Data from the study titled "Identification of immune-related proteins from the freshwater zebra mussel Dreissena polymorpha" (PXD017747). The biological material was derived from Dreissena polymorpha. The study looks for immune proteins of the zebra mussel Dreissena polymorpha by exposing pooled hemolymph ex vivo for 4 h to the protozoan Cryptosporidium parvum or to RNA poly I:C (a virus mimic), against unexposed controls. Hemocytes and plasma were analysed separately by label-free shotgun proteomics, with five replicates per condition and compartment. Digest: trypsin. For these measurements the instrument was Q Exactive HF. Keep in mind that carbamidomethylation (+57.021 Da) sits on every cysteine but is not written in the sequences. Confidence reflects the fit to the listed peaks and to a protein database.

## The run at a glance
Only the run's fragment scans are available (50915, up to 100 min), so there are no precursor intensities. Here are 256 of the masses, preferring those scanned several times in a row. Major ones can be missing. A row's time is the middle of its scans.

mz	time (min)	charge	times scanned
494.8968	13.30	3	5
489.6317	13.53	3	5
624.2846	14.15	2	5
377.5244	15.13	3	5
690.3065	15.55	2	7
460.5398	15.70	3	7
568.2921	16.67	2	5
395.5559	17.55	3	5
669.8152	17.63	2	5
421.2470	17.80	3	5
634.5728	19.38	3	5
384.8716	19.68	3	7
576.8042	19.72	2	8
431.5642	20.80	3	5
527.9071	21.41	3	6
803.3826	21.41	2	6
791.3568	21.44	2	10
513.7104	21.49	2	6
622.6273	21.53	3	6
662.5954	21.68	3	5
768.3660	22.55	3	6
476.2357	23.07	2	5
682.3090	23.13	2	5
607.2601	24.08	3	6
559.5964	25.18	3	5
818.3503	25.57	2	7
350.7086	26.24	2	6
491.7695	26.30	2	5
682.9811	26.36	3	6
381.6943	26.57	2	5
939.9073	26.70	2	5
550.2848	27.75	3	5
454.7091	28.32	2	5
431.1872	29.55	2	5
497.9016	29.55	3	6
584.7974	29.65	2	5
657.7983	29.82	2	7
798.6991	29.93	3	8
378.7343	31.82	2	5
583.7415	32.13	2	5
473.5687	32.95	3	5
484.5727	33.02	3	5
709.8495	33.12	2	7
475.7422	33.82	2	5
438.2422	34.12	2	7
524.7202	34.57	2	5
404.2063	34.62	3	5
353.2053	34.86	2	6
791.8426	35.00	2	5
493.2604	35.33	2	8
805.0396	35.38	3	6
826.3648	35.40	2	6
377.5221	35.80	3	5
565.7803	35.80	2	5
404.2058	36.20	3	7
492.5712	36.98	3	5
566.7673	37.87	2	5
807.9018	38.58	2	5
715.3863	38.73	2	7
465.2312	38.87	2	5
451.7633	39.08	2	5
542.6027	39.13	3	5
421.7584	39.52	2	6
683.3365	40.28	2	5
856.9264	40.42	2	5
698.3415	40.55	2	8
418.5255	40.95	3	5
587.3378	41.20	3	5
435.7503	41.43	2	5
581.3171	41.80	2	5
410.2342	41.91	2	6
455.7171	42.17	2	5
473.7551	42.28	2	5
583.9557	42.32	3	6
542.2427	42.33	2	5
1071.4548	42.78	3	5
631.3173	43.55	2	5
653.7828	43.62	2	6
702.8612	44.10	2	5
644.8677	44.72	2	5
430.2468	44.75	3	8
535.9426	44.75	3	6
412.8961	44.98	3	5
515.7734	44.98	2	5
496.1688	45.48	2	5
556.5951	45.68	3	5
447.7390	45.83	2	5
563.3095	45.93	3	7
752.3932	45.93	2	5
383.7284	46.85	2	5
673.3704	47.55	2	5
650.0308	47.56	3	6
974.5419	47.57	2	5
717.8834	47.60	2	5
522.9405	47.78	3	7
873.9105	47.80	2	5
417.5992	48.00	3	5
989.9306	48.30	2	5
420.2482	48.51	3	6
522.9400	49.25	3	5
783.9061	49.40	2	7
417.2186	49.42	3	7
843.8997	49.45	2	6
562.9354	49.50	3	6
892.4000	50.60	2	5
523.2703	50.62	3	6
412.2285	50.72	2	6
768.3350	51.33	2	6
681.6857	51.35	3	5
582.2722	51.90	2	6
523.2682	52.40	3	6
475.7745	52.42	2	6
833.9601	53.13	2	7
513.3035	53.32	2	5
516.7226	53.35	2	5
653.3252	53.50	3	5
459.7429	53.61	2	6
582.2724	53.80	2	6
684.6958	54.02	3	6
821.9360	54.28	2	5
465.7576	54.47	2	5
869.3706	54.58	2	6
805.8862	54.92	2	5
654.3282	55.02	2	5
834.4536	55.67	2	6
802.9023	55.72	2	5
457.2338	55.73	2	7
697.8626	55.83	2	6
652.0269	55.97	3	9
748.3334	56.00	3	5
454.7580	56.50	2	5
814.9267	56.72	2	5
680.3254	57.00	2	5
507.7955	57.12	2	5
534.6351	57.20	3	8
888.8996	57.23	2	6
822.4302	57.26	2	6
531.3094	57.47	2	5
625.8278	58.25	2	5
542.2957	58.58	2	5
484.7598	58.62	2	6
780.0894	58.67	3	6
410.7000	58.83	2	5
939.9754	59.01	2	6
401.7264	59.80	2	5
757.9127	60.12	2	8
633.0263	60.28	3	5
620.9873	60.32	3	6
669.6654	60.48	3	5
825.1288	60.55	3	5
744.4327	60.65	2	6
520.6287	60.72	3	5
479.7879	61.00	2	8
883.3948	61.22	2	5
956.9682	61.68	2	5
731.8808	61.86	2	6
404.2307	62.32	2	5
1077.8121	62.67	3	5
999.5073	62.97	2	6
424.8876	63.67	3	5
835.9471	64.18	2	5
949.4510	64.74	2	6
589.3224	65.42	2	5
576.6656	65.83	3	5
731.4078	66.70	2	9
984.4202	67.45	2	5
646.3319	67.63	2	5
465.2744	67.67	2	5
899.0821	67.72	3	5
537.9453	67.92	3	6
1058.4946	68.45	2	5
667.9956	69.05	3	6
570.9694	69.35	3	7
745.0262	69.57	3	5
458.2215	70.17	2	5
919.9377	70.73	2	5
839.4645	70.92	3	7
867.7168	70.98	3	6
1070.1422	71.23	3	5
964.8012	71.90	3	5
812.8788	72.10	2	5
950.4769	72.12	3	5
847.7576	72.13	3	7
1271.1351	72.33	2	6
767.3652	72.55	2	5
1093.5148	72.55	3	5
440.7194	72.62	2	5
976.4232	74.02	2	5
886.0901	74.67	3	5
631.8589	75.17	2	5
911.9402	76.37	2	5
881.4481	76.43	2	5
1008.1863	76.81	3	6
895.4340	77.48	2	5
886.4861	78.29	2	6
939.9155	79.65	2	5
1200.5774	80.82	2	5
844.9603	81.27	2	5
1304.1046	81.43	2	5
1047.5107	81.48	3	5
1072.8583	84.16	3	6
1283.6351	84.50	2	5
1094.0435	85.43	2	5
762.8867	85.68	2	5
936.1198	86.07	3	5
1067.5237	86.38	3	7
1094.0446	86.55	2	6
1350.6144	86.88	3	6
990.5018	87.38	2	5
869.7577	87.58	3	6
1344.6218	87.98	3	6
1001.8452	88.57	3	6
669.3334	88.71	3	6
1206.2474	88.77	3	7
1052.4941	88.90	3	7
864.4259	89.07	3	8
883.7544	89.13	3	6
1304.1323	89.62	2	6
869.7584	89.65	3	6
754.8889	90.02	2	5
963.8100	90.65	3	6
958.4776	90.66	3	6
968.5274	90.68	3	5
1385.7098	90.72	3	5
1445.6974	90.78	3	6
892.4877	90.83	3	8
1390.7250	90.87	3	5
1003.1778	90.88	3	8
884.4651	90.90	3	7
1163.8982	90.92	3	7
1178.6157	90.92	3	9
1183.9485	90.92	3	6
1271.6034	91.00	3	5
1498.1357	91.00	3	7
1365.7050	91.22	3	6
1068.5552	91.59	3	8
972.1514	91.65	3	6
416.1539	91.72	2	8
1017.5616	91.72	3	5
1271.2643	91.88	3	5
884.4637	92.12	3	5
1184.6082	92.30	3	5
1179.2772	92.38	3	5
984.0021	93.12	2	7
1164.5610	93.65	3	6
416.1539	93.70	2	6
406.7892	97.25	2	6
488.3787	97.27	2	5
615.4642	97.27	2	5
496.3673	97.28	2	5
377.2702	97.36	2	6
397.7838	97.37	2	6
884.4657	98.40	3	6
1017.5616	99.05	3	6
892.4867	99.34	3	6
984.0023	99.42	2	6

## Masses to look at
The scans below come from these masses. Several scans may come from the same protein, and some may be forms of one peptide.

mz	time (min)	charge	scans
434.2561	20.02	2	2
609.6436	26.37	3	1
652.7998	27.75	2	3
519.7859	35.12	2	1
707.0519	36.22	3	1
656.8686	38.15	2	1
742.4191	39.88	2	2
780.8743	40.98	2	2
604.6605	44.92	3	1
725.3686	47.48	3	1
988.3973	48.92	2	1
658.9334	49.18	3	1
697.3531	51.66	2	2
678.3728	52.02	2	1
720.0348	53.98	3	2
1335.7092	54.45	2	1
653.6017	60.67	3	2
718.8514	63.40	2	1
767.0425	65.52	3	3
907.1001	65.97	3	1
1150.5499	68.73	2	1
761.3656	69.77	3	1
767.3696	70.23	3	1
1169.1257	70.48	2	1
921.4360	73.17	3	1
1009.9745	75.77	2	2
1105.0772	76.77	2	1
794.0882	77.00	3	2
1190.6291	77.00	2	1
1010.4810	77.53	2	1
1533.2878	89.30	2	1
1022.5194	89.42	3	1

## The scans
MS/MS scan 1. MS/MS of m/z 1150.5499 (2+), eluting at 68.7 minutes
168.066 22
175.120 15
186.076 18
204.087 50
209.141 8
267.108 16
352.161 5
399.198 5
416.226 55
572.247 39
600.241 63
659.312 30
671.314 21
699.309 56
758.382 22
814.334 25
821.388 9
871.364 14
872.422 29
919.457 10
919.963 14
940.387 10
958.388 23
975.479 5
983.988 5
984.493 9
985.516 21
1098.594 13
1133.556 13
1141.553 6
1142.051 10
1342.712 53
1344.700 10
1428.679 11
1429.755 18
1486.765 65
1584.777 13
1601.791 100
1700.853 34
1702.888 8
Top candidate: FADEHVN(+0.98)GSPFLLNVGGEPSGR
Conf.: near certain, 99%
What each peak is:
175.120,y1
267.108,internal EH
352.161,internal HVN(+0.98)
399.198,y4-NH3
416.226,y4
572.247,a5
600.241,b5
659.312,y7
671.314,a6
699.309,b6
758.382,y8
814.334,b7
821.388,b15^2
871.364,b8
872.422,y9
919.457,y18^2
919.963,y18^2 13C
940.387,b9-H2O
958.388,b9
975.479,y19-NH3^2
983.988,y19^2
984.493,y19^2 13C
985.516,y10
1098.594,y11
1141.553,prec-H2O^2
1142.051,prec-NH3^2
1342.712,y13
1428.679,b13
1429.755,y14
1486.765,y15
1584.777,y16-NH3
1601.791,y16
1700.853,y17

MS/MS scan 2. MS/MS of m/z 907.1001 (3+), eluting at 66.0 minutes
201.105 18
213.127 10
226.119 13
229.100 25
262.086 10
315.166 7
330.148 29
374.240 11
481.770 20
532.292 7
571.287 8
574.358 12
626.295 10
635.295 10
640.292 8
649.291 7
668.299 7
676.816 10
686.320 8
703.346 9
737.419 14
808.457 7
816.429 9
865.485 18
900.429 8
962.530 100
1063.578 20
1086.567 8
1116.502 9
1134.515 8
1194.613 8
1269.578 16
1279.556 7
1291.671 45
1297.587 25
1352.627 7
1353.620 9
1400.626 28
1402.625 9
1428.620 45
Top candidate: ENKGDRAEFSYMPMTPGAYSINIK
Conf.: near certain, 99%
What each peak is:
201.105,internal MP-CO
226.119,internal PGA
229.100,internal MP
315.166,internal SIN
330.148,internal PMT
374.240,y3
481.770,y9^2
532.292,y10^2
574.358,y5
640.292,b11-H2O^2
649.291,b11^2
703.346,y13-NH3^2
737.419,y6
808.457,y7
865.485,y8
962.530,y9
1063.578,y10
1116.502,b10-H2O
1134.515,b10
1194.613,y11
1269.578,a11
1279.556,b11-H2O
1291.671,y12
1297.587,b11
1400.626,a12
1428.620,b12

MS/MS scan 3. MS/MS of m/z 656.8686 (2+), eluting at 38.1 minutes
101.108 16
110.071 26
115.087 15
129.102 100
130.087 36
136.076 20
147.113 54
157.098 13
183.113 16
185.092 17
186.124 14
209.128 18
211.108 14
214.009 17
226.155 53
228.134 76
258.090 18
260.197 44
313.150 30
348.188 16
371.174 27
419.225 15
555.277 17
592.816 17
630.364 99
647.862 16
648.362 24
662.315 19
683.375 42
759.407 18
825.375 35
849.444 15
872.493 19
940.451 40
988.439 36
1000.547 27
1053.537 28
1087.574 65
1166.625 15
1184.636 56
Top candidate: KPSGAIEPCILK
Conf.: near certain, 99%
What each peak is:
101.108,a1
129.102,y1-H2O
130.087,y1-NH3
147.113,y1
157.098,internal PS-CO
185.092,internal PS
209.128,b2-NH3
226.155,b2
258.090,internal PC
260.197,y2
313.150,internal PSGA
371.174,internal PCI
555.277,internal PSGAIE
592.816,y11^2
630.364,y5
647.862,prec-H2O^2
648.362,prec-NH3^2
683.375,b7
759.407,y6
872.493,y7
940.451,b9
1000.547,y9
1053.537,b10
1087.574,y10
1166.625,b11
1184.636,y11
Likely co-fragmented peptide: INVYYNEASGGK, charge 2, m/z 657.82; its peaks: b2 228.134, y4 348.188, y5 419.225, y7 662.315, y8 825.375, y9 988.439

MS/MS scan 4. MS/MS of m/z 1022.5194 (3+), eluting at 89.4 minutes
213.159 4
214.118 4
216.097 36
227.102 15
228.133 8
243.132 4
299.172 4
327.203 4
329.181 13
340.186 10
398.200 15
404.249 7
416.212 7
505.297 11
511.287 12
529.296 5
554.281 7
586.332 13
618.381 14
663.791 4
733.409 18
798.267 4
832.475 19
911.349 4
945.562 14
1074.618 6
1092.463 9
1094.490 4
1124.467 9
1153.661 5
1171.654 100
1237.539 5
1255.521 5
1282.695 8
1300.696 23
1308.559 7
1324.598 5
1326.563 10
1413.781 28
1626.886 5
Top candidate: SQISISNCSDYALNVLEPEIVDLTGSLK
Conf.: near certain, 99%
What each peak is:
213.159,internal VL
214.118,internal NV
216.097,b2
227.102,internal EP
228.133,internal LN
243.132,internal LE
299.172,internal ALN
327.203,internal LNV
329.181,b3
340.186,internal LEP
398.200,b4-H2O
404.249,y4
416.212,b4
505.297,y5
511.287,b5-H2O
529.296,b5
554.281,internal PEIVD
586.332,y11^2
618.381,y6
733.409,y7
832.475,y8
945.562,y9
1092.463,b10
1171.654,y11
1255.521,b11
1282.695,y12-H2O
1300.696,y12
1308.559,b12-H2O
1326.563,b12
1413.781,y13
1626.886,y15

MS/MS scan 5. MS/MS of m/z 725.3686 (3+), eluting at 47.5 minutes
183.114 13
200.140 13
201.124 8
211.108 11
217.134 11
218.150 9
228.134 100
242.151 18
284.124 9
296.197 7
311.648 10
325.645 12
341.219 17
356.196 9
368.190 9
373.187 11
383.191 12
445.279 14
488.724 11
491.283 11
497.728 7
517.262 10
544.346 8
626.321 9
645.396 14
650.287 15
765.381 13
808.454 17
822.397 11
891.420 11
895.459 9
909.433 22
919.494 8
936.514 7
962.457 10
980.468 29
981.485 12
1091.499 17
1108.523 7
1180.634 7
Top candidate: HK(+43.01)GM(+15.99)HISGSPFQYTVGQLK
Conf.: long shot, 25%
Alternatives: (+43.01)-HKGM(+15.99)HISGSPFQYTVGQLK (long shot, 15%)
Too few site-determining ions to place the modification firmly.
What each peak is, assuming the first:
325.645,b5^2
373.187,b6-H2O^2
445.279,y4
488.724,b9-H2O^2
497.728,b9^2
544.346,y5
645.396,y6
650.287,b5
808.454,y7
919.494,y8-NH3
936.514,y8
1091.499,b10
1180.634,y10

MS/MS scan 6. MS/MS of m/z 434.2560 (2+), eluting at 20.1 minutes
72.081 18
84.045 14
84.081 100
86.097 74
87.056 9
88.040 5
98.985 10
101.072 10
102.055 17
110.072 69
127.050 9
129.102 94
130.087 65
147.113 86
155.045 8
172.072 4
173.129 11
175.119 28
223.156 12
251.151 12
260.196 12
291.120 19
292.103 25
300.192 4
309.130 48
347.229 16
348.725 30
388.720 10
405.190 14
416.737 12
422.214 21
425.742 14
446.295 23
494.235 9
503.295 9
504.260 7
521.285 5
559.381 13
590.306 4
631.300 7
Top candidate: GNHIVSIK
Conf.: near certain, 99%
What each peak is:
72.081,Imm-V
84.081,Imm-K-NH3
86.097,Imm-L/I
87.056,Imm-N
110.072,Imm-H
129.102,y1-H2O
130.087,y1-NH3
147.113,y1
155.045,b2-NH3
172.072,b2
223.156,internal HI-CO
251.151,internal HI
260.196,y2
291.120,b3-H2O
292.103,b3-NH3
300.192,internal IVS
309.130,b3
347.229,y3
348.725,y6^2
405.190,b4-NH3
422.214,b4
425.742,prec-NH3^2
446.295,y4
504.260,b5-NH3
521.285,b5
559.381,y5
590.306,b6-H2O

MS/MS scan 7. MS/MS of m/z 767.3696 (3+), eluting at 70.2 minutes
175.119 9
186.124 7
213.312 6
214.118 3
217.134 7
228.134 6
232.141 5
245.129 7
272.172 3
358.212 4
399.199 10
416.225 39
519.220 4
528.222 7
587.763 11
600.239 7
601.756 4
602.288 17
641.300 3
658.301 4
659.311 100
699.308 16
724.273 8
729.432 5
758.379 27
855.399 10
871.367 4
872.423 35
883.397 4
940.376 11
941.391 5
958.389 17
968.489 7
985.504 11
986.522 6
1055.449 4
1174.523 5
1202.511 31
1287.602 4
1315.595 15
The same neutral mass as scan 1, in a different charge state. The peaks in common include that scan's b8, b9, y1, y4, y7, y8, y9 and y10.
Top candidate: FADEHVN(+0.98)GSPFLLNVGGEPSGR
Conf.: very likely, 95%
What each peak is:
175.119,y1
186.124,internal NV-CO
214.118,internal NV
217.134,internal PF-CO
228.134,internal LN
232.141,y2
245.129,internal PF
358.212,internal PFL
399.199,y4-NH3
416.225,y4
519.220,b10-H2O^2
528.222,b10^2
600.239,b5
601.756,b11^2
602.288,y6
641.300,y7-H2O
658.301,b12^2
659.311,y7
699.308,b6
758.379,y8
855.399,y9-NH3
871.367,b8
872.423,y9
940.376,b9-H2O
958.389,b9
968.489,y10-NH3
985.504,y10
1055.449,b10
1174.523,a11
1202.511,b11
1287.602,a12
1315.595,b12

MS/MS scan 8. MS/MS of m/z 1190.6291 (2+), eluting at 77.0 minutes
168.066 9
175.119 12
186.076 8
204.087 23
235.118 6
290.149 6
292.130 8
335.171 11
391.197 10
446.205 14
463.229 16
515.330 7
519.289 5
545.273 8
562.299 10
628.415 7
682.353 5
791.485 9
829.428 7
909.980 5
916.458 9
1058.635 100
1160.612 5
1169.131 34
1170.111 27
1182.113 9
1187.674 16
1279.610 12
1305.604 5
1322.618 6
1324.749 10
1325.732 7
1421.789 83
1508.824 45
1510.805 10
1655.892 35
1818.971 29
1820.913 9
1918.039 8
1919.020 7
Top candidate: K(+43.01)YQVYFSPHEPGIYILNIR
Conf.: very likely, 85%
Alternatives: (+43.01)-KYQVYFSPHEPGIYILNIR (long shot, 5%)
Too few site-determining ions to place the modification firmly.
What each peak is, assuming the first:
175.119,y1
235.118,internal PH
292.130,internal YQ
335.171,b2
391.197,internal YQV
446.205,b3-NH3
463.229,b3
515.330,y4
545.273,b4-NH3
562.299,b4
628.415,y5
791.485,y6
909.980,y15^2
1058.635,y9
1182.113,prec-NH3^2
1187.674,y10
1305.604,b10-NH3
1322.618,b10
1324.749,y11
1421.789,y12
1508.824,y13
1655.892,y14
1818.971,y15
1918.039,y16

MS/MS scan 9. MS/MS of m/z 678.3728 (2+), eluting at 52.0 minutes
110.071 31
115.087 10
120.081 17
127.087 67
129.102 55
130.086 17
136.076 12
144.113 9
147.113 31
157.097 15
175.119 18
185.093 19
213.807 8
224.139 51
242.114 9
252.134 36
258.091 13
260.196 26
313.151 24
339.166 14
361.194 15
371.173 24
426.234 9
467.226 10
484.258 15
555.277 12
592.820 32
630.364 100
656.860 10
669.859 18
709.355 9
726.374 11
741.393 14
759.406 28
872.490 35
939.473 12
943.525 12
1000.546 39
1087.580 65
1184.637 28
Relative to scan 3, this peptide measures about 43.01 Da heavier. Recurring here: that scan's y2, y5, y6, y7, y9, y10, y11 and y11^2. Shifted by that mass: scan 3's b7 to 726.374.
Top candidate: K(+43.01)PSGAIEPCILK
Conf.: very likely, 90%
What each peak is:
129.102,y1-H2O
130.086,y1-NH3
144.113,a1
147.113,y1
157.097,internal PS-CO
185.093,internal PS
242.114,internal PSG
252.134,b2-NH3
258.091,internal PC
260.196,y2
313.151,internal PSGA
339.166,b3-NH3
371.173,internal PCI
426.234,internal PSGAI
467.226,b5-NH3
484.258,internal PCIL
555.277,internal PSGAIE
592.820,y11^2
630.364,y5
669.859,prec-NH3^2
709.355,b7-NH3
726.374,b7
741.393,y6-H2O
759.406,y6
872.490,y7
943.525,y8
1000.546,y9
1087.580,y10
1184.637,y11

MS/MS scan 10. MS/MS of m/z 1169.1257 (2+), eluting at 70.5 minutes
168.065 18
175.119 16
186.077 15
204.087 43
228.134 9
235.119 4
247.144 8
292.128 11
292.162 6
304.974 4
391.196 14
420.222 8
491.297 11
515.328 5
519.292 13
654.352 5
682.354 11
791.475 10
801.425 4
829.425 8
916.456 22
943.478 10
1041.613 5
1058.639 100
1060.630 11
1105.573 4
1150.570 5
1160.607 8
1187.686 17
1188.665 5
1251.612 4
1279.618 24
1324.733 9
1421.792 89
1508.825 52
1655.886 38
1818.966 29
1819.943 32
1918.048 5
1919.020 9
Compared with scan 8, this peptide measures about 43.01 Da lighter. Recurring here: scan 8's y9, y10, y11, y12, y13, y14, y15 and y16. Shifted by that mass: that scan's b2 to 292.162, b3 to 420.222, b4 to 519.292, b10 to 1279.618.
Top candidate: KYQVYFSPHEPGIYILNIR
Conf.: near certain, 99%
What each peak is:
175.119,y1
228.134,internal QV
235.119,internal PH
292.128,internal YQ
292.162,b2
391.196,internal YQV
420.222,b3
491.297,a4
515.328,y4
519.292,b4
654.352,y11-NH3^2
682.354,b5
791.475,y6
801.425,a6
829.425,b6
916.456,b7
1041.613,y9-NH3
1058.639,y9
1150.570,b9
1160.607,prec-NH3^2
1187.686,y10
1251.612,a10
1279.618,b10
1324.733,y11
1421.792,y12
1508.825,y13
1655.886,y14
1818.966,y15
1918.048,y16

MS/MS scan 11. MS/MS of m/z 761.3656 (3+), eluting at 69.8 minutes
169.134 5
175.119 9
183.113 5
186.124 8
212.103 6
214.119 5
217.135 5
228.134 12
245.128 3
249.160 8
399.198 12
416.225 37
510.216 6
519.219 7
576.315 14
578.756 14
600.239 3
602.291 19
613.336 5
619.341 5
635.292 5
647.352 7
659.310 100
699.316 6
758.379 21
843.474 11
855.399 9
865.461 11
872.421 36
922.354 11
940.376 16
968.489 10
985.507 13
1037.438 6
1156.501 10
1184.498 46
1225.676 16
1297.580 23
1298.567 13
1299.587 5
Relative to scan 1, the neutral mass is about 18.01 Da lighter. Recurring here: scan 1's b5, b6, y1, y4, y7, y8, y9 and y10. Shifted by that mass: that scan's b9 to 940.376.
Top candidate: FADEHVN(-17.03)GSPFLLNVGGEPSGR
Conf.: likely, 70%
What each peak is:
175.119,y1
186.124,internal NV-CO
214.119,internal NV
217.135,internal PF-CO
228.134,internal LN
245.128,internal PF
399.198,y4-NH3
416.225,y4
510.216,b10-H2O^2
519.219,b10^2
600.239,b5
602.291,y6
659.310,y7
699.316,b6
758.379,y8
855.399,y9-NH3
872.421,y9
940.376,b9
968.489,y10-NH3
985.507,y10
1037.438,b10
1156.501,a11
1184.498,b11
1297.580,b12

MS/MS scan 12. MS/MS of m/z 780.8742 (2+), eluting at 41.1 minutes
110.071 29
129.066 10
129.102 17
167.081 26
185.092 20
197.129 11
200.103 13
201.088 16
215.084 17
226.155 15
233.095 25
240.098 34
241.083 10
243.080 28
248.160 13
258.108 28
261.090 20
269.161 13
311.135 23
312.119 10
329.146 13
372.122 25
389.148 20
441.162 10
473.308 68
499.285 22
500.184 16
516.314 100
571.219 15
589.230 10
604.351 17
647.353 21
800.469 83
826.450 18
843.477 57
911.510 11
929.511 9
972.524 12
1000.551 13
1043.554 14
Top candidate: EMEQAEPVMPK(+43.01)TK
Conf.: very likely, 90%
What each peak is:
129.102,y1-H2O
197.129,internal PV
200.103,internal QA
201.088,internal AE
233.095,a2
240.098,internal EQ-H2O
243.080,b2-H2O
248.160,y2
258.108,internal EQ
261.090,b2
269.161,internal PK(+43.01)
311.135,internal EQA-H2O
329.146,internal EQA
372.122,b3-H2O
389.148,internal MEQ
499.285,y4-NH3
500.184,b4-H2O
516.314,y4
571.219,b5-H2O
589.230,b5
647.353,y5
826.450,y7-NH3
843.477,y7
972.524,y8
1043.554,y9

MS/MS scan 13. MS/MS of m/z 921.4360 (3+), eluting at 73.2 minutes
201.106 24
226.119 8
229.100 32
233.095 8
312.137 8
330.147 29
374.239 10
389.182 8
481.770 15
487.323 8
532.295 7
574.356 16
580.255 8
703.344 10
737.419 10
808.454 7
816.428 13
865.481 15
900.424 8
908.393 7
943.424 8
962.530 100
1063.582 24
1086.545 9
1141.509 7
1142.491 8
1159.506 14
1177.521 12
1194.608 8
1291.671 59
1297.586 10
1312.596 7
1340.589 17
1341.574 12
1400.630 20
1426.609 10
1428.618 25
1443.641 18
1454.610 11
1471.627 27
Against scan 2, the neutral mass is about 43.01 Da heavier. Recurring here: that scan's y7, y8, y9, y9^2, y10, y10^2, y11 and y12. Shifted by that mass: that scan's b10 to 1177.521, b11 to 1340.589, b12 to 1471.627.
Top candidate: ENK(+43.01)GDRAEFSYMPMTPGAYSINIK
Conf.: very likely, 85%
What each peak is:
201.106,internal MP-CO
226.119,internal PGA
229.100,internal MP
233.095,internal MT
312.137,internal PMT-H2O
330.147,internal PMT
374.239,y3
389.182,internal PGAY
481.770,y9^2
487.323,y4
532.295,y10^2
574.356,y5
580.255,b10-H2O^2
703.344,y13-NH3^2
737.419,y6
808.454,y7
865.481,y8
943.424,b8
962.530,y9
1063.582,y10
1159.506,b10-H2O
1177.521,b10
1194.608,y11
1291.671,y12
1312.596,a11
1340.589,b11
1443.641,a12
1454.610,b12-NH3
1471.627,b12

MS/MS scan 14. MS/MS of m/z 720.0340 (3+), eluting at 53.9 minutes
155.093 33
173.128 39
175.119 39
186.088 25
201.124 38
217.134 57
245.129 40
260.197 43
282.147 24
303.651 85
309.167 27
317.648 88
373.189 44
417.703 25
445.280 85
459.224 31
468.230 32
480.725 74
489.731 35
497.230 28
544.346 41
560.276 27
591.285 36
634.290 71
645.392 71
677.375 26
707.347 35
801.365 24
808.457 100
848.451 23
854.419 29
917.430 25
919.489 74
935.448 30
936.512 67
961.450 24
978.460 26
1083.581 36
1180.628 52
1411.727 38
Top candidate: HK(+43.01)GMHISGSPFQYTVGQLK
Conf.: very likely, 85%
Alternatives: (+43.01)-HKGMHISGSPFQYTVGQLK (long shot, 5%)
Too few site-determining ions to place the modification firmly.
What each peak is, assuming the first:
173.128,internal IS-CO
186.088,internal GQ
201.124,internal IS
217.134,internal PF-CO
245.129,internal PF
260.197,y2
309.167,b2
317.648,b5^2
373.189,internal PFQ
417.703,b7^2
445.280,y4
480.725,b9-H2O^2
489.731,b9^2
497.230,b4
544.346,y5
634.290,b5
645.392,y6
808.457,y7
919.489,y8-NH3
936.512,y8
978.460,b9
1083.581,y9
1180.628,y10
1411.727,y13

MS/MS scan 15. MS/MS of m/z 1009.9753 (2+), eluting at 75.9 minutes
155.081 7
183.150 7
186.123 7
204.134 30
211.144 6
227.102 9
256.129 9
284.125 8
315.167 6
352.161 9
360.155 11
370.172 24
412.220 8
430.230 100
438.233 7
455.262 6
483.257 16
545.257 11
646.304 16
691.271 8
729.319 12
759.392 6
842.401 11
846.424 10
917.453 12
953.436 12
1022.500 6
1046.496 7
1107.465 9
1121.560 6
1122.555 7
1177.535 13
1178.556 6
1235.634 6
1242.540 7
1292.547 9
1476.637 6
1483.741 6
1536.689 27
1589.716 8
Top candidate: IPGTNPFDMEASITDPEGK
Conf.: near certain, 99%
What each peak is:
155.081,internal PG
183.150,a2
186.123,y2-H2O
204.134,y2
211.144,b2
227.102,internal PE
256.129,internal PGT
284.125,internal PEG
315.167,y3-H2O
360.155,internal PFD
370.172,internal PGTN
412.220,y4-H2O
430.230,y4
455.262,a5
483.257,b5
545.257,y5
646.304,y6
691.271,internal PFDMEA
759.392,y7
842.401,b8
846.424,y8
917.453,y9
953.436,y18^2
1046.496,y10
1177.535,y11
1242.540,b12-H2O
1292.547,y12
1536.689,y14
1589.716,b15

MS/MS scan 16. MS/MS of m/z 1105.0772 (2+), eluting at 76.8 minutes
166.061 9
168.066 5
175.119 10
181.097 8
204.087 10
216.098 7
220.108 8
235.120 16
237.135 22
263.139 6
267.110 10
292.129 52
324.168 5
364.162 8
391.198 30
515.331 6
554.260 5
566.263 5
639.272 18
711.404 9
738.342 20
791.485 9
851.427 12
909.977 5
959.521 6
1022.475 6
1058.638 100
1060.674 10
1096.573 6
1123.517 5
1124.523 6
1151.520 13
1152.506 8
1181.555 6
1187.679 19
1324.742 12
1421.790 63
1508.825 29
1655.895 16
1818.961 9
Against scan 10, this peptide measures about 128.10 Da lighter. The peaks in common include scan 10's y6, y9, y10, y11, y12, y13, y14 and y15. Moved by the same mass: that scan's b3 to 292.129 (b2 here), b4 to 391.198 (b3 here), b5 to 554.260 (b4 here), b9 to 1022.475 (b8 here), b10 to 1151.520 (b9 here).
Top candidate: YQVYFSPHEPGIYILNIR
Conf.: near certain, 99%
What each peak is:
175.119,y1
235.120,internal PH
263.139,internal VY
267.110,internal HE
292.129,b2
364.162,internal PHE
391.198,b3
515.331,y4
554.260,b4
711.404,y12^2
791.485,y6
909.977,y15^2
959.521,y16^2
1022.475,b8
1058.638,y9
1096.573,prec-NH3^2
1123.517,a9
1124.523,a9 13C
1151.520,b9
1187.679,y10
1324.742,y11
1421.790,y12
1508.825,y13
1655.895,y14
1818.961,y15

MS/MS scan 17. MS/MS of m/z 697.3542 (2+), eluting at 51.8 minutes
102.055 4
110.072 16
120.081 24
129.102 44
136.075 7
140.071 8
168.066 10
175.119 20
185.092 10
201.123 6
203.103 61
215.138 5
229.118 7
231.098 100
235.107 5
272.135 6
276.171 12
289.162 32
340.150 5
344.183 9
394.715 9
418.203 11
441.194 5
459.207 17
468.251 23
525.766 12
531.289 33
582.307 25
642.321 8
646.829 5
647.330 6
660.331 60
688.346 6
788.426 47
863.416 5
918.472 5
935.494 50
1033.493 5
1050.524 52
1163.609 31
Top candidate: TELDFKELENR
Conf.: near certain, 99%
What each peak is:
102.055,Imm-E
120.081,Imm-F
175.119,y1
201.123,internal LD-CO
203.103,a2
229.118,internal LD
231.098,b2
272.135,y2-NH3
276.171,internal FK
289.162,y2
344.183,b3
394.715,y6^2
418.203,y3
441.194,b4-H2O
459.207,b4
468.251,y7^2
525.766,y8^2
531.289,y4
582.307,y9^2
642.321,y5-H2O
646.829,y10^2
647.330,y10^2 13C
660.331,y5
688.346,prec-H2O^2
788.426,y6
863.416,b7
918.472,y7-NH3
935.494,y7
1033.493,y8-NH3
1050.524,y8
1163.609,y9

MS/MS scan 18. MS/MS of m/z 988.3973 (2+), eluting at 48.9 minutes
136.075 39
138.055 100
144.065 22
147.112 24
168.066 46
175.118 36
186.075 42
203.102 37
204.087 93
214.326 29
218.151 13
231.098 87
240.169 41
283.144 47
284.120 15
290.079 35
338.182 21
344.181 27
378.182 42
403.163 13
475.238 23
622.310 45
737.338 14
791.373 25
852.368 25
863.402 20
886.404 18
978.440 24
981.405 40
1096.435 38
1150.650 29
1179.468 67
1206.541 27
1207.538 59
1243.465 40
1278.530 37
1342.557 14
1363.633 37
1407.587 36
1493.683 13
Top candidate: TELCEVM(+15.99)DEDDFHYR via the M+1 peak
Conf.: near certain, 99%
What each peak is:
136.075,Imm-Y
175.118,y1
203.102,a2
231.098,b2
338.182,y2
344.181,b3
403.163,internal ELC
475.238,y3
622.310,y4
737.338,y5
852.368,y6
981.405,y7
1096.435,y8
1179.468,y9-CH4SO
1243.465,y9
1342.557,y10
1407.587,y11-CH4SO

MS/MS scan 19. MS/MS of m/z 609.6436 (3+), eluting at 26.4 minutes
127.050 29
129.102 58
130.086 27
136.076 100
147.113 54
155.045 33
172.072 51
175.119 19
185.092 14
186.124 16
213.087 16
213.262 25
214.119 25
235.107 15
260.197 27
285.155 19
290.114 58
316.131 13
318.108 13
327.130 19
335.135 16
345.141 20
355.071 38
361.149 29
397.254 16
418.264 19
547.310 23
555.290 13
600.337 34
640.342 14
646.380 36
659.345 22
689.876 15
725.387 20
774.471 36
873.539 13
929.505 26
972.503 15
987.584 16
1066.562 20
Top candidate: unidentified

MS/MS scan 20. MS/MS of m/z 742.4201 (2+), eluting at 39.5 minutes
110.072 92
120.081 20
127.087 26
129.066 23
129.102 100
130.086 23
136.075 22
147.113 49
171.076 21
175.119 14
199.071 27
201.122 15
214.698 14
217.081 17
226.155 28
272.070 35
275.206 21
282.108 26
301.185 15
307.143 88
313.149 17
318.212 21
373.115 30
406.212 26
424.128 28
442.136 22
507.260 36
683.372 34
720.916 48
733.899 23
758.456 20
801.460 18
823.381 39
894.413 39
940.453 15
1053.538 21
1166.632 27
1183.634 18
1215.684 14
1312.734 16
Against scan 3, this peptide measures about 171.10 Da heavier. Recurring here: scan 3's b2, b7, b9, b10, b11 and y1. Moved by the same mass: scan 3's y5 to 801.460 (y6 here).
Top candidate: KPSGAIEPCILK(+43.01)K
Conf.: very likely, 90%
What each peak is:
129.102,y1-H2O
130.086,y1-NH3
147.113,y1
226.155,b2
301.185,y2-NH3
313.149,internal PSGA
318.212,y2
683.372,b7
733.899,prec-NH3^2
801.460,y6
940.453,b9
1053.538,b10
1166.632,b11

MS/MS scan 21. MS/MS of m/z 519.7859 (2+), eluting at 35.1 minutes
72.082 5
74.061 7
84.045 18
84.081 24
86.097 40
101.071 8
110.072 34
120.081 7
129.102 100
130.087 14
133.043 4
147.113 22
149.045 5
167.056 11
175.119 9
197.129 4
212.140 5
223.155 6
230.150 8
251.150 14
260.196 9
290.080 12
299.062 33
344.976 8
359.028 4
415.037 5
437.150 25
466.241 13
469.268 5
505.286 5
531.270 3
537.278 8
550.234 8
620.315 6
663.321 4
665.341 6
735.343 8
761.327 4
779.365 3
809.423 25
Top candidate: TKCEFLLK
Conf.: near certain, 99%
What each peak is:
74.061,a1
84.045,Imm-E-H2O
84.081,Imm-K-NH3
86.097,Imm-L/I
120.081,Imm-F
129.102,y1-H2O
130.087,y1-NH3
133.043,Imm-C(cam)
147.113,y1
212.140,b2-H2O
230.150,b2
260.196,y2
437.150,internal CEF
550.234,internal CEFL
809.423,y6

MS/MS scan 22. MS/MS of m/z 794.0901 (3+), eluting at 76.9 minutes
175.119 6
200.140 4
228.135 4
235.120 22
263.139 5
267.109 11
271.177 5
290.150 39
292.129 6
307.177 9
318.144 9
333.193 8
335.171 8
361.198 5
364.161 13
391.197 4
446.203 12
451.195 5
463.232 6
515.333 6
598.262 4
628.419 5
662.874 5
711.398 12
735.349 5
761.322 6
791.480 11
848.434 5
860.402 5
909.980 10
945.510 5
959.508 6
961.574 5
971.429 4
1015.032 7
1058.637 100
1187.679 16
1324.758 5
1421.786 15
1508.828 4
The same neutral mass as scan 8, in a different charge state and at about the same time. Shared peaks include that scan's y5, y6, y9, y10, y11, y12, y13 and y15^2.
Top candidate: K(+43.01)YQVYFSPHEPGIYILNIR
Conf.: likely, 75%
Alternatives: (+43.01)-KYQVYFSPHEPGIYILNIR (long shot, 10%)
Too few site-determining ions to place the modification firmly.
What each peak is, assuming the first:
175.119,y1
200.140,internal QV-CO
228.135,internal QV
235.120,internal PH
263.139,internal VY
267.109,internal HE
271.177,y2-NH3
292.129,internal YQ
307.177,a2
318.144,b2-NH3
335.171,b2
364.161,internal PHE
391.197,internal YQV
446.203,b3-NH3
451.195,internal SPHE
463.232,b3
515.333,y4
628.419,y5
662.874,y11^2
711.398,y12^2
791.480,y6
909.980,y15^2
959.508,y16^2
961.574,y8
1015.032,y17-NH3^2
1058.637,y9
1187.679,y10
1324.758,y11
1421.786,y12
1508.828,y13

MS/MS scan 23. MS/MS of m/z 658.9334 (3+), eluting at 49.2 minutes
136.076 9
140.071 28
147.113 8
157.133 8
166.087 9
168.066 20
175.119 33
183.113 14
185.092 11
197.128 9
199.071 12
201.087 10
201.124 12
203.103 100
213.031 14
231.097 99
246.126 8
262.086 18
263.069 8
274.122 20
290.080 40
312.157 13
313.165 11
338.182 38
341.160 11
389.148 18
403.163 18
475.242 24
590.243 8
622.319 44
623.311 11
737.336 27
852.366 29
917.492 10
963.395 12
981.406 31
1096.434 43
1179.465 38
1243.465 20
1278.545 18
Top candidate: TELCEVM(+15.99)DEDDFHYR
Conf.: near certain, 99%
What each peak is:
136.076,Imm-Y
175.119,y1
203.103,a2
231.097,b2
246.126,internal LC-CO
262.086,internal CE-CO
263.069,internal M(+15.99)D
274.122,internal LC
290.080,internal CE
338.182,y2
389.148,internal CEV
403.163,internal ELC
475.242,y3
737.336,y5
852.366,y6
963.395,y7-H2O
981.406,y7
1096.434,y8
1179.465,y9-CH4SO
1243.465,y9
1278.545,y10-CH4SO

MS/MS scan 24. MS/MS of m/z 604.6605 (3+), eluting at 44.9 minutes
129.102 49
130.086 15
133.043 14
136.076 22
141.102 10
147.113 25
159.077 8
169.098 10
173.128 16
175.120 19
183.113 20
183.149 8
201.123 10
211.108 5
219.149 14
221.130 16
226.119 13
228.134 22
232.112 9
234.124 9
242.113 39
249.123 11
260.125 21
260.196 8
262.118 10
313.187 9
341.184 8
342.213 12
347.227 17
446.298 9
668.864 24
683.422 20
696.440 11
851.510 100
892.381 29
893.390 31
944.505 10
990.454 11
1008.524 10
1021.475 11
Against scan 6, this peptide measures about 944.46 Da heavier. Recurring here: that scan's y1, y2, y3 and y4.
Top candidate: INFTPQDKGN(+0.98)HIVSIK
Conf.: likely, 65%
Alternatives: INFTPQ(+0.98)DKGNHIVSIK (long shot, 20%)
Too few site-determining ions to place the modification firmly.
What each peak is, assuming the first:
129.102,y1-H2O
130.086,y1-NH3
147.113,y1
211.108,b2-NH3
228.134,b2
260.196,y2
347.227,y3
446.298,y4
668.864,y12^2
696.440,y6

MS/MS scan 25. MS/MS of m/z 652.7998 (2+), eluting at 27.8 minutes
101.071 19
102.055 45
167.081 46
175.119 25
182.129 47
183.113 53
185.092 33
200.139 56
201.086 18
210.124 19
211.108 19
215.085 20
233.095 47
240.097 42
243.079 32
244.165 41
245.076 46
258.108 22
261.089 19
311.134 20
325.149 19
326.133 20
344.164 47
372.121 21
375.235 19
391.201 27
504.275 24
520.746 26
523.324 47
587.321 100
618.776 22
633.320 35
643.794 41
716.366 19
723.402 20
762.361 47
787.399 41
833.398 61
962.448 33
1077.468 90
Top candidate: QVDEAEEEVTR
Conf.: very likely, 90%
What each peak is:
101.071,a1
102.055,Imm-E
175.119,y1
200.139,a2
210.124,b2-H2O
211.108,b2-NH3
325.149,b3-H2O
326.133,b3-NH3
375.235,y3
504.275,y4
633.320,y5
643.794,prec-H2O^2
762.361,y6
833.398,y7
962.448,y8
1077.468,y9

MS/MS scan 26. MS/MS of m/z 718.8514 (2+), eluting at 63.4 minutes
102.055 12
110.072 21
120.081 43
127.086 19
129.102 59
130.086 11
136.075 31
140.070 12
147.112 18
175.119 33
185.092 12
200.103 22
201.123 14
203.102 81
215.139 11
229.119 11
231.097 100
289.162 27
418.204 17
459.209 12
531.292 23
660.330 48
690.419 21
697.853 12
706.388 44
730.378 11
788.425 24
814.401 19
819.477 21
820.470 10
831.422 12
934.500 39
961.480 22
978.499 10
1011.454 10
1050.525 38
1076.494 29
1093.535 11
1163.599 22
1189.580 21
Relative to scan 17, this peptide measures about 42.99 Da heavier. Recurring here: scan 17's b2, b4, y1, y2, y3, y4 and y5. Shifted by that mass: that scan's y6 to 831.422, y7 to 978.499, y8 to 1093.535.
Top candidate: TELDFK(+43.01)ELENR
Conf.: very likely, 90%
What each peak is:
102.055,Imm-E
120.081,Imm-F
175.119,y1
201.123,internal LD-CO
203.102,a2
229.119,internal LD
231.097,b2
289.162,y2
418.204,y3
459.209,b4
531.292,y4
660.330,y5
814.401,y6-NH3
831.422,y6
961.480,y7-NH3
978.499,y7
1076.494,y8-NH3
1093.535,y8
1189.580,y9-NH3

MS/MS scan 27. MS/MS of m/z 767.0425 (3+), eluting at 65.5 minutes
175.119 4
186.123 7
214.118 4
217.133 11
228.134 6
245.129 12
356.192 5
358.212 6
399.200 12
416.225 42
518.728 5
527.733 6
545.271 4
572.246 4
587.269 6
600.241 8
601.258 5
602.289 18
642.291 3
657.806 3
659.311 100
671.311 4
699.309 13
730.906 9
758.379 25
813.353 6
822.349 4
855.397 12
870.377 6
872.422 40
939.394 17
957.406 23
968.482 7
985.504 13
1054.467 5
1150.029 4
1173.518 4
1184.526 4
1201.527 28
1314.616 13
Relative to scan 1, this peptide measures about 0.98 Da lighter. Recurring here: that scan's b5, b6, y1, y4, y7, y8, y9 and y10. Shifted by that mass: that scan's b7 to 813.353, b8 to 870.377, b9 to 957.406.
Top candidate: FADEHVNGSPFLLNVGGEPSGR
Conf.: near certain, 99%
What each peak is:
175.119,y1
186.123,internal VN-CO
214.118,internal VN
217.133,internal PF-CO
228.134,internal LN
245.129,internal PF
358.212,internal PFL
399.200,y4-NH3
416.225,y4
518.728,b10-H2O^2
527.733,b10^2
545.271,y5
572.246,a5
600.241,b5
602.289,y6
657.806,b12^2
659.311,y7
671.311,a6
699.309,b6
758.379,y8
813.353,b7
855.397,y9-NH3
870.377,b8
872.422,y9
939.394,b9-H2O
957.406,b9
968.482,y10-NH3
985.504,y10
1054.467,b10
1201.527,b11
1314.616,b12

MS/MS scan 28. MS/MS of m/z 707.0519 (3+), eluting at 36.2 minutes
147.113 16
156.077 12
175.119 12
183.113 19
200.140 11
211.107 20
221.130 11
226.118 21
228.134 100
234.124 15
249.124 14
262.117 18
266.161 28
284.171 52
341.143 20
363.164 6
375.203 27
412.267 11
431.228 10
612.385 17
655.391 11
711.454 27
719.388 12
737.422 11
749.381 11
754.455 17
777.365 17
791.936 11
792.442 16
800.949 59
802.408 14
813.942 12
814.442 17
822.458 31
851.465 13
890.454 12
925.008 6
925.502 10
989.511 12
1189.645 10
Top candidate: INFTPQDK(+43.01)GNHIVSIKHK
Conf.: long shot, 25%
What each peak is:
147.113,y1
200.140,a2
211.107,b2-NH3
221.130,internal FT-CO
226.118,internal PQ
228.134,b2
234.124,internal NF-CO
249.124,internal FT
262.117,internal NF
266.161,y2-H2O
284.171,y2
341.143,internal PQD
363.164,internal NFT
375.203,b3
412.267,y3
612.385,y5
711.454,y6
813.942,y14-NH3^2
814.442,y14-NH3^2 13C
822.458,y14^2

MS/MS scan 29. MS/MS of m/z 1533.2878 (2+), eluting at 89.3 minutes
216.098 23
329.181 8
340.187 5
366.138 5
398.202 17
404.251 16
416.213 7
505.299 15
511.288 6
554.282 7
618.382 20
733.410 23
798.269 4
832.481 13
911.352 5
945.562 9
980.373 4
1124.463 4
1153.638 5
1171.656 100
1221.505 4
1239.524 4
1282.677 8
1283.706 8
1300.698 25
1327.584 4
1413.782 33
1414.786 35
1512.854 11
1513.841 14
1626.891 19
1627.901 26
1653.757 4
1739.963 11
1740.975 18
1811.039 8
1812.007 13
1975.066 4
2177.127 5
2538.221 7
The same neutral mass as scan 4, in a different charge state and at about the same time. Shared peaks include scan 4's y6, y7, y8, y9, y11, y12, y13 and y15.
Top candidate: SQISISNCSDYALNVLEPEIVDLTGSLK
Conf.: very likely, 90%
What each peak is:
216.098,b2
329.181,b3
340.187,internal LEP
398.202,b4-H2O
404.251,y4
416.213,b4
505.299,y5
511.288,b5-H2O
554.282,internal PEIVD
618.382,y6
733.410,y7
832.481,y8
945.562,y9
1153.638,y11-H2O
1171.656,y11
1282.677,y12-H2O
1300.698,y12
1413.782,y13
1414.786,y13 13C
1512.854,y14
1626.891,y15
1627.901,y15 13C
1739.963,y16
1740.975,y16 13C

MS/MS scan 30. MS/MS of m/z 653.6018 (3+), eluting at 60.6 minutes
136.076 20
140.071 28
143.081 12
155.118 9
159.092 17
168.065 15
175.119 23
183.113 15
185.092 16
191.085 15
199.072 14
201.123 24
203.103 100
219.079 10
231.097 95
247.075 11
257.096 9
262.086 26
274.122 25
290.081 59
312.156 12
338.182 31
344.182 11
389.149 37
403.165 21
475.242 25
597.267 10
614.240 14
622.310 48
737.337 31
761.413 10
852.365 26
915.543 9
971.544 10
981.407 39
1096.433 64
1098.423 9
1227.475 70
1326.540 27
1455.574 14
Against scan 23, this peptide measures about 15.99 Da lighter. Shared peaks include that scan's b2, y1, y2, y3, y5, y6, y7 and y8. Shifted by that mass: scan 23's y9 to 1227.475.
Top candidate: TELCEVMDEDDFHYR
Conf.: near certain, 99%
What each peak is:
136.076,Imm-Y
175.119,y1
203.103,a2
219.079,internal MD-CO
231.097,b2
247.075,internal MD
262.086,internal CE-CO
274.122,internal LC
290.081,internal CE
338.182,y2
344.182,b3
389.149,internal CEV
403.165,internal ELC
475.242,y3
614.240,y9^2
622.310,y4
737.337,y5
852.365,y6
981.407,y7
1096.433,y8
1227.475,y9
1326.540,y10
1455.574,y11

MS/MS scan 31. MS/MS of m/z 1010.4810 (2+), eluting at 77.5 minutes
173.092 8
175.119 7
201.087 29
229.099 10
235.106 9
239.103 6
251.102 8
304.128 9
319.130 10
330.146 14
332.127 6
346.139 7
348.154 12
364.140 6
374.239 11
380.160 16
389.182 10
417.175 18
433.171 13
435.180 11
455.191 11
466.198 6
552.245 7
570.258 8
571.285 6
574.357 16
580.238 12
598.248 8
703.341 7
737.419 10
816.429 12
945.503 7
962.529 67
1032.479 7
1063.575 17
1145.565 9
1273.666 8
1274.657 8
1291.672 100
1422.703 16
Against scan 2, this peptide measures about 699.33 Da lighter. Recurring here: scan 2's y3, y5, y6, y9, y10 and y12. Moved by the same mass: that scan's b10 to 435.180 (b4 here), b11 to 598.248 (b5 here).
Top candidate: AEFSYMPMTPGAYSINIK
Conf.: near certain, 99%
What each peak is:
173.092,a2
201.087,b2
229.099,internal MP
235.106,internal FS
251.102,internal SY
330.146,b3-H2O
348.154,b3
374.239,y3
389.182,internal PGAY
417.175,b4-H2O
435.180,b4
570.258,a5
574.357,y5
580.238,b5-H2O
598.248,b5
703.341,y13-NH3^2
737.419,y6
945.503,y9-NH3
962.529,y9
1063.575,y10
1273.666,y12-H2O
1274.657,y12-NH3
1291.672,y12
1422.703,y13

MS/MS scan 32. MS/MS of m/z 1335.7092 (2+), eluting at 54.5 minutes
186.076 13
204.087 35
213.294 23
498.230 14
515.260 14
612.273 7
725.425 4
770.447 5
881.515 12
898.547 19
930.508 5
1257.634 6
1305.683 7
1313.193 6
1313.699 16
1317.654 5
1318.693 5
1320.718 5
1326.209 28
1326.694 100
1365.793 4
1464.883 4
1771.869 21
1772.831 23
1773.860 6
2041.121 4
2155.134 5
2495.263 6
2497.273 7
Top candidate: no peptide assigned

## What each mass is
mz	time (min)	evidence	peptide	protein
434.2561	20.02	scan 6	GNHIVSIK	Filamin-A (A0A9D4RKE0)
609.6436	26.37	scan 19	unlabelled	-
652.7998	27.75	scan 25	QVDEAEEEVTR	Myosin motor domain-containing protein (A0A9D4RDQ0)
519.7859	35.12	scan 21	TKCEFLLK	Filamin-A (A0A9D4RKE0)
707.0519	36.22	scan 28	INFTPQDK(+43.01)GNHIVSIKHK (only a guess)	Filamin-A (A0A9D4RKE0), if the peptide is right
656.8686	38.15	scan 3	KPSGAIEPCILK	Filamin-A (A0A9D4RKE0)
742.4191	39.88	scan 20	KPSGAIEPCILK(+43.01)K	Filamin-A (A0A9D4RKE0)
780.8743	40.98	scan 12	EMEQAEPVMPK(+43.01)TK	Filamin-A (A0A9D4RKE0)
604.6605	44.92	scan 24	INFTPQDKGN(+0.98)HIVSIK (site uncertain)	Filamin-A (A0A9D4RKE0)
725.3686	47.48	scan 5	HK(+43.01)GM(+15.99)HISGSPFQYTVGQLK (only a guess)	Filamin-A (A0A9D4RKE0), if the peptide is right
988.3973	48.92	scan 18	TELCEVM(+15.99)DEDDFHYR via the M+1 peak	Filamin-A (A0A9D4RKE0)
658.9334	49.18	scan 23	TELCEVM(+15.99)DEDDFHYR	Filamin-A (A0A9D4RKE0)
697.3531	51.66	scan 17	TELDFKELENR	Filamin-A (A0A9D4RKE0)
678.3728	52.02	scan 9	K(+43.01)PSGAIEPCILK	Filamin-A (A0A9D4RKE0)
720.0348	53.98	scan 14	HK(+43.01)GMHISGSPFQYTVGQLK (site uncertain)	Filamin-A (A0A9D4RKE0)
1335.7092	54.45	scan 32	unlabelled	-
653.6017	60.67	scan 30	TELCEVMDEDDFHYR	Filamin-A (A0A9D4RKE0)
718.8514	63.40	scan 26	TELDFK(+43.01)ELENR	Filamin-A (A0A9D4RKE0)
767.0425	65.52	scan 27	FADEHVNGSPFLLNVGGEPSGR	Filamin-A (A0A9D4RKE0)
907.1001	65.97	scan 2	ENKGDRAEFSYMPMTPGAYSINIK	Filamin-A (A0A9D4RKE0)
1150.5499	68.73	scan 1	FADEHVN(+0.98)GSPFLLNVGGEPSGR	Filamin-A (A0A9D4RKE0)
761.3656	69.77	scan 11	FADEHVN(-17.03)GSPFLLNVGGEPSGR (uncertain)	Filamin-A (A0A9D4RKE0), if the peptide is right
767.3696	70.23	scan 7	FADEHVN(+0.98)GSPFLLNVGGEPSGR	Filamin-A (A0A9D4RKE0)
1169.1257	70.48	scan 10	KYQVYFSPHEPGIYILNIR	Filamin-A (A0A9D4RKE0)
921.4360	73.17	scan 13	ENK(+43.01)GDRAEFSYMPMTPGAYSINIK	Filamin-A (A0A9D4RKE0)
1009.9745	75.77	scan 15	IPGTNPFDMEASITDPEGK	Filamin-A (A0A9D4RKE0)
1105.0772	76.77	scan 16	YQVYFSPHEPGIYILNIR	Filamin-A (A0A9D4RKE0)
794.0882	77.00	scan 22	K(+43.01)YQVYFSPHEPGIYILNIR (site uncertain)	Filamin-A (A0A9D4RKE0)
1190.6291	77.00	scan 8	K(+43.01)YQVYFSPHEPGIYILNIR (site uncertain)	Filamin-A (A0A9D4RKE0)
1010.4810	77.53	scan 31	AEFSYMPMTPGAYSINIK	Filamin-A (A0A9D4RKE0)
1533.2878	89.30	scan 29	SQISISNCSDYALNVLEPEIVDLTGSLK	Filamin-A (A0A9D4RKE0)
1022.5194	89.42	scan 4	SQISISNCSDYALNVLEPEIVDLTGSLK	Filamin-A (A0A9D4RKE0)

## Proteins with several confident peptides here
- Scans 1, 2, 3, 4, 6, 7, 8, 9, 10, 12, 13, 14, 15, 16, 17, 18, 20, 21, 22, 23, 24, 26, 27, 29, 30 and 31: 16 peptides of Filamin-A (DPMN_032751, A0A9D4RKE0). These scans cover residues 121-144, 167-207, 297-348 and 356-443 of its 916 residues. Scans 5, 11 and 28 may belong here too.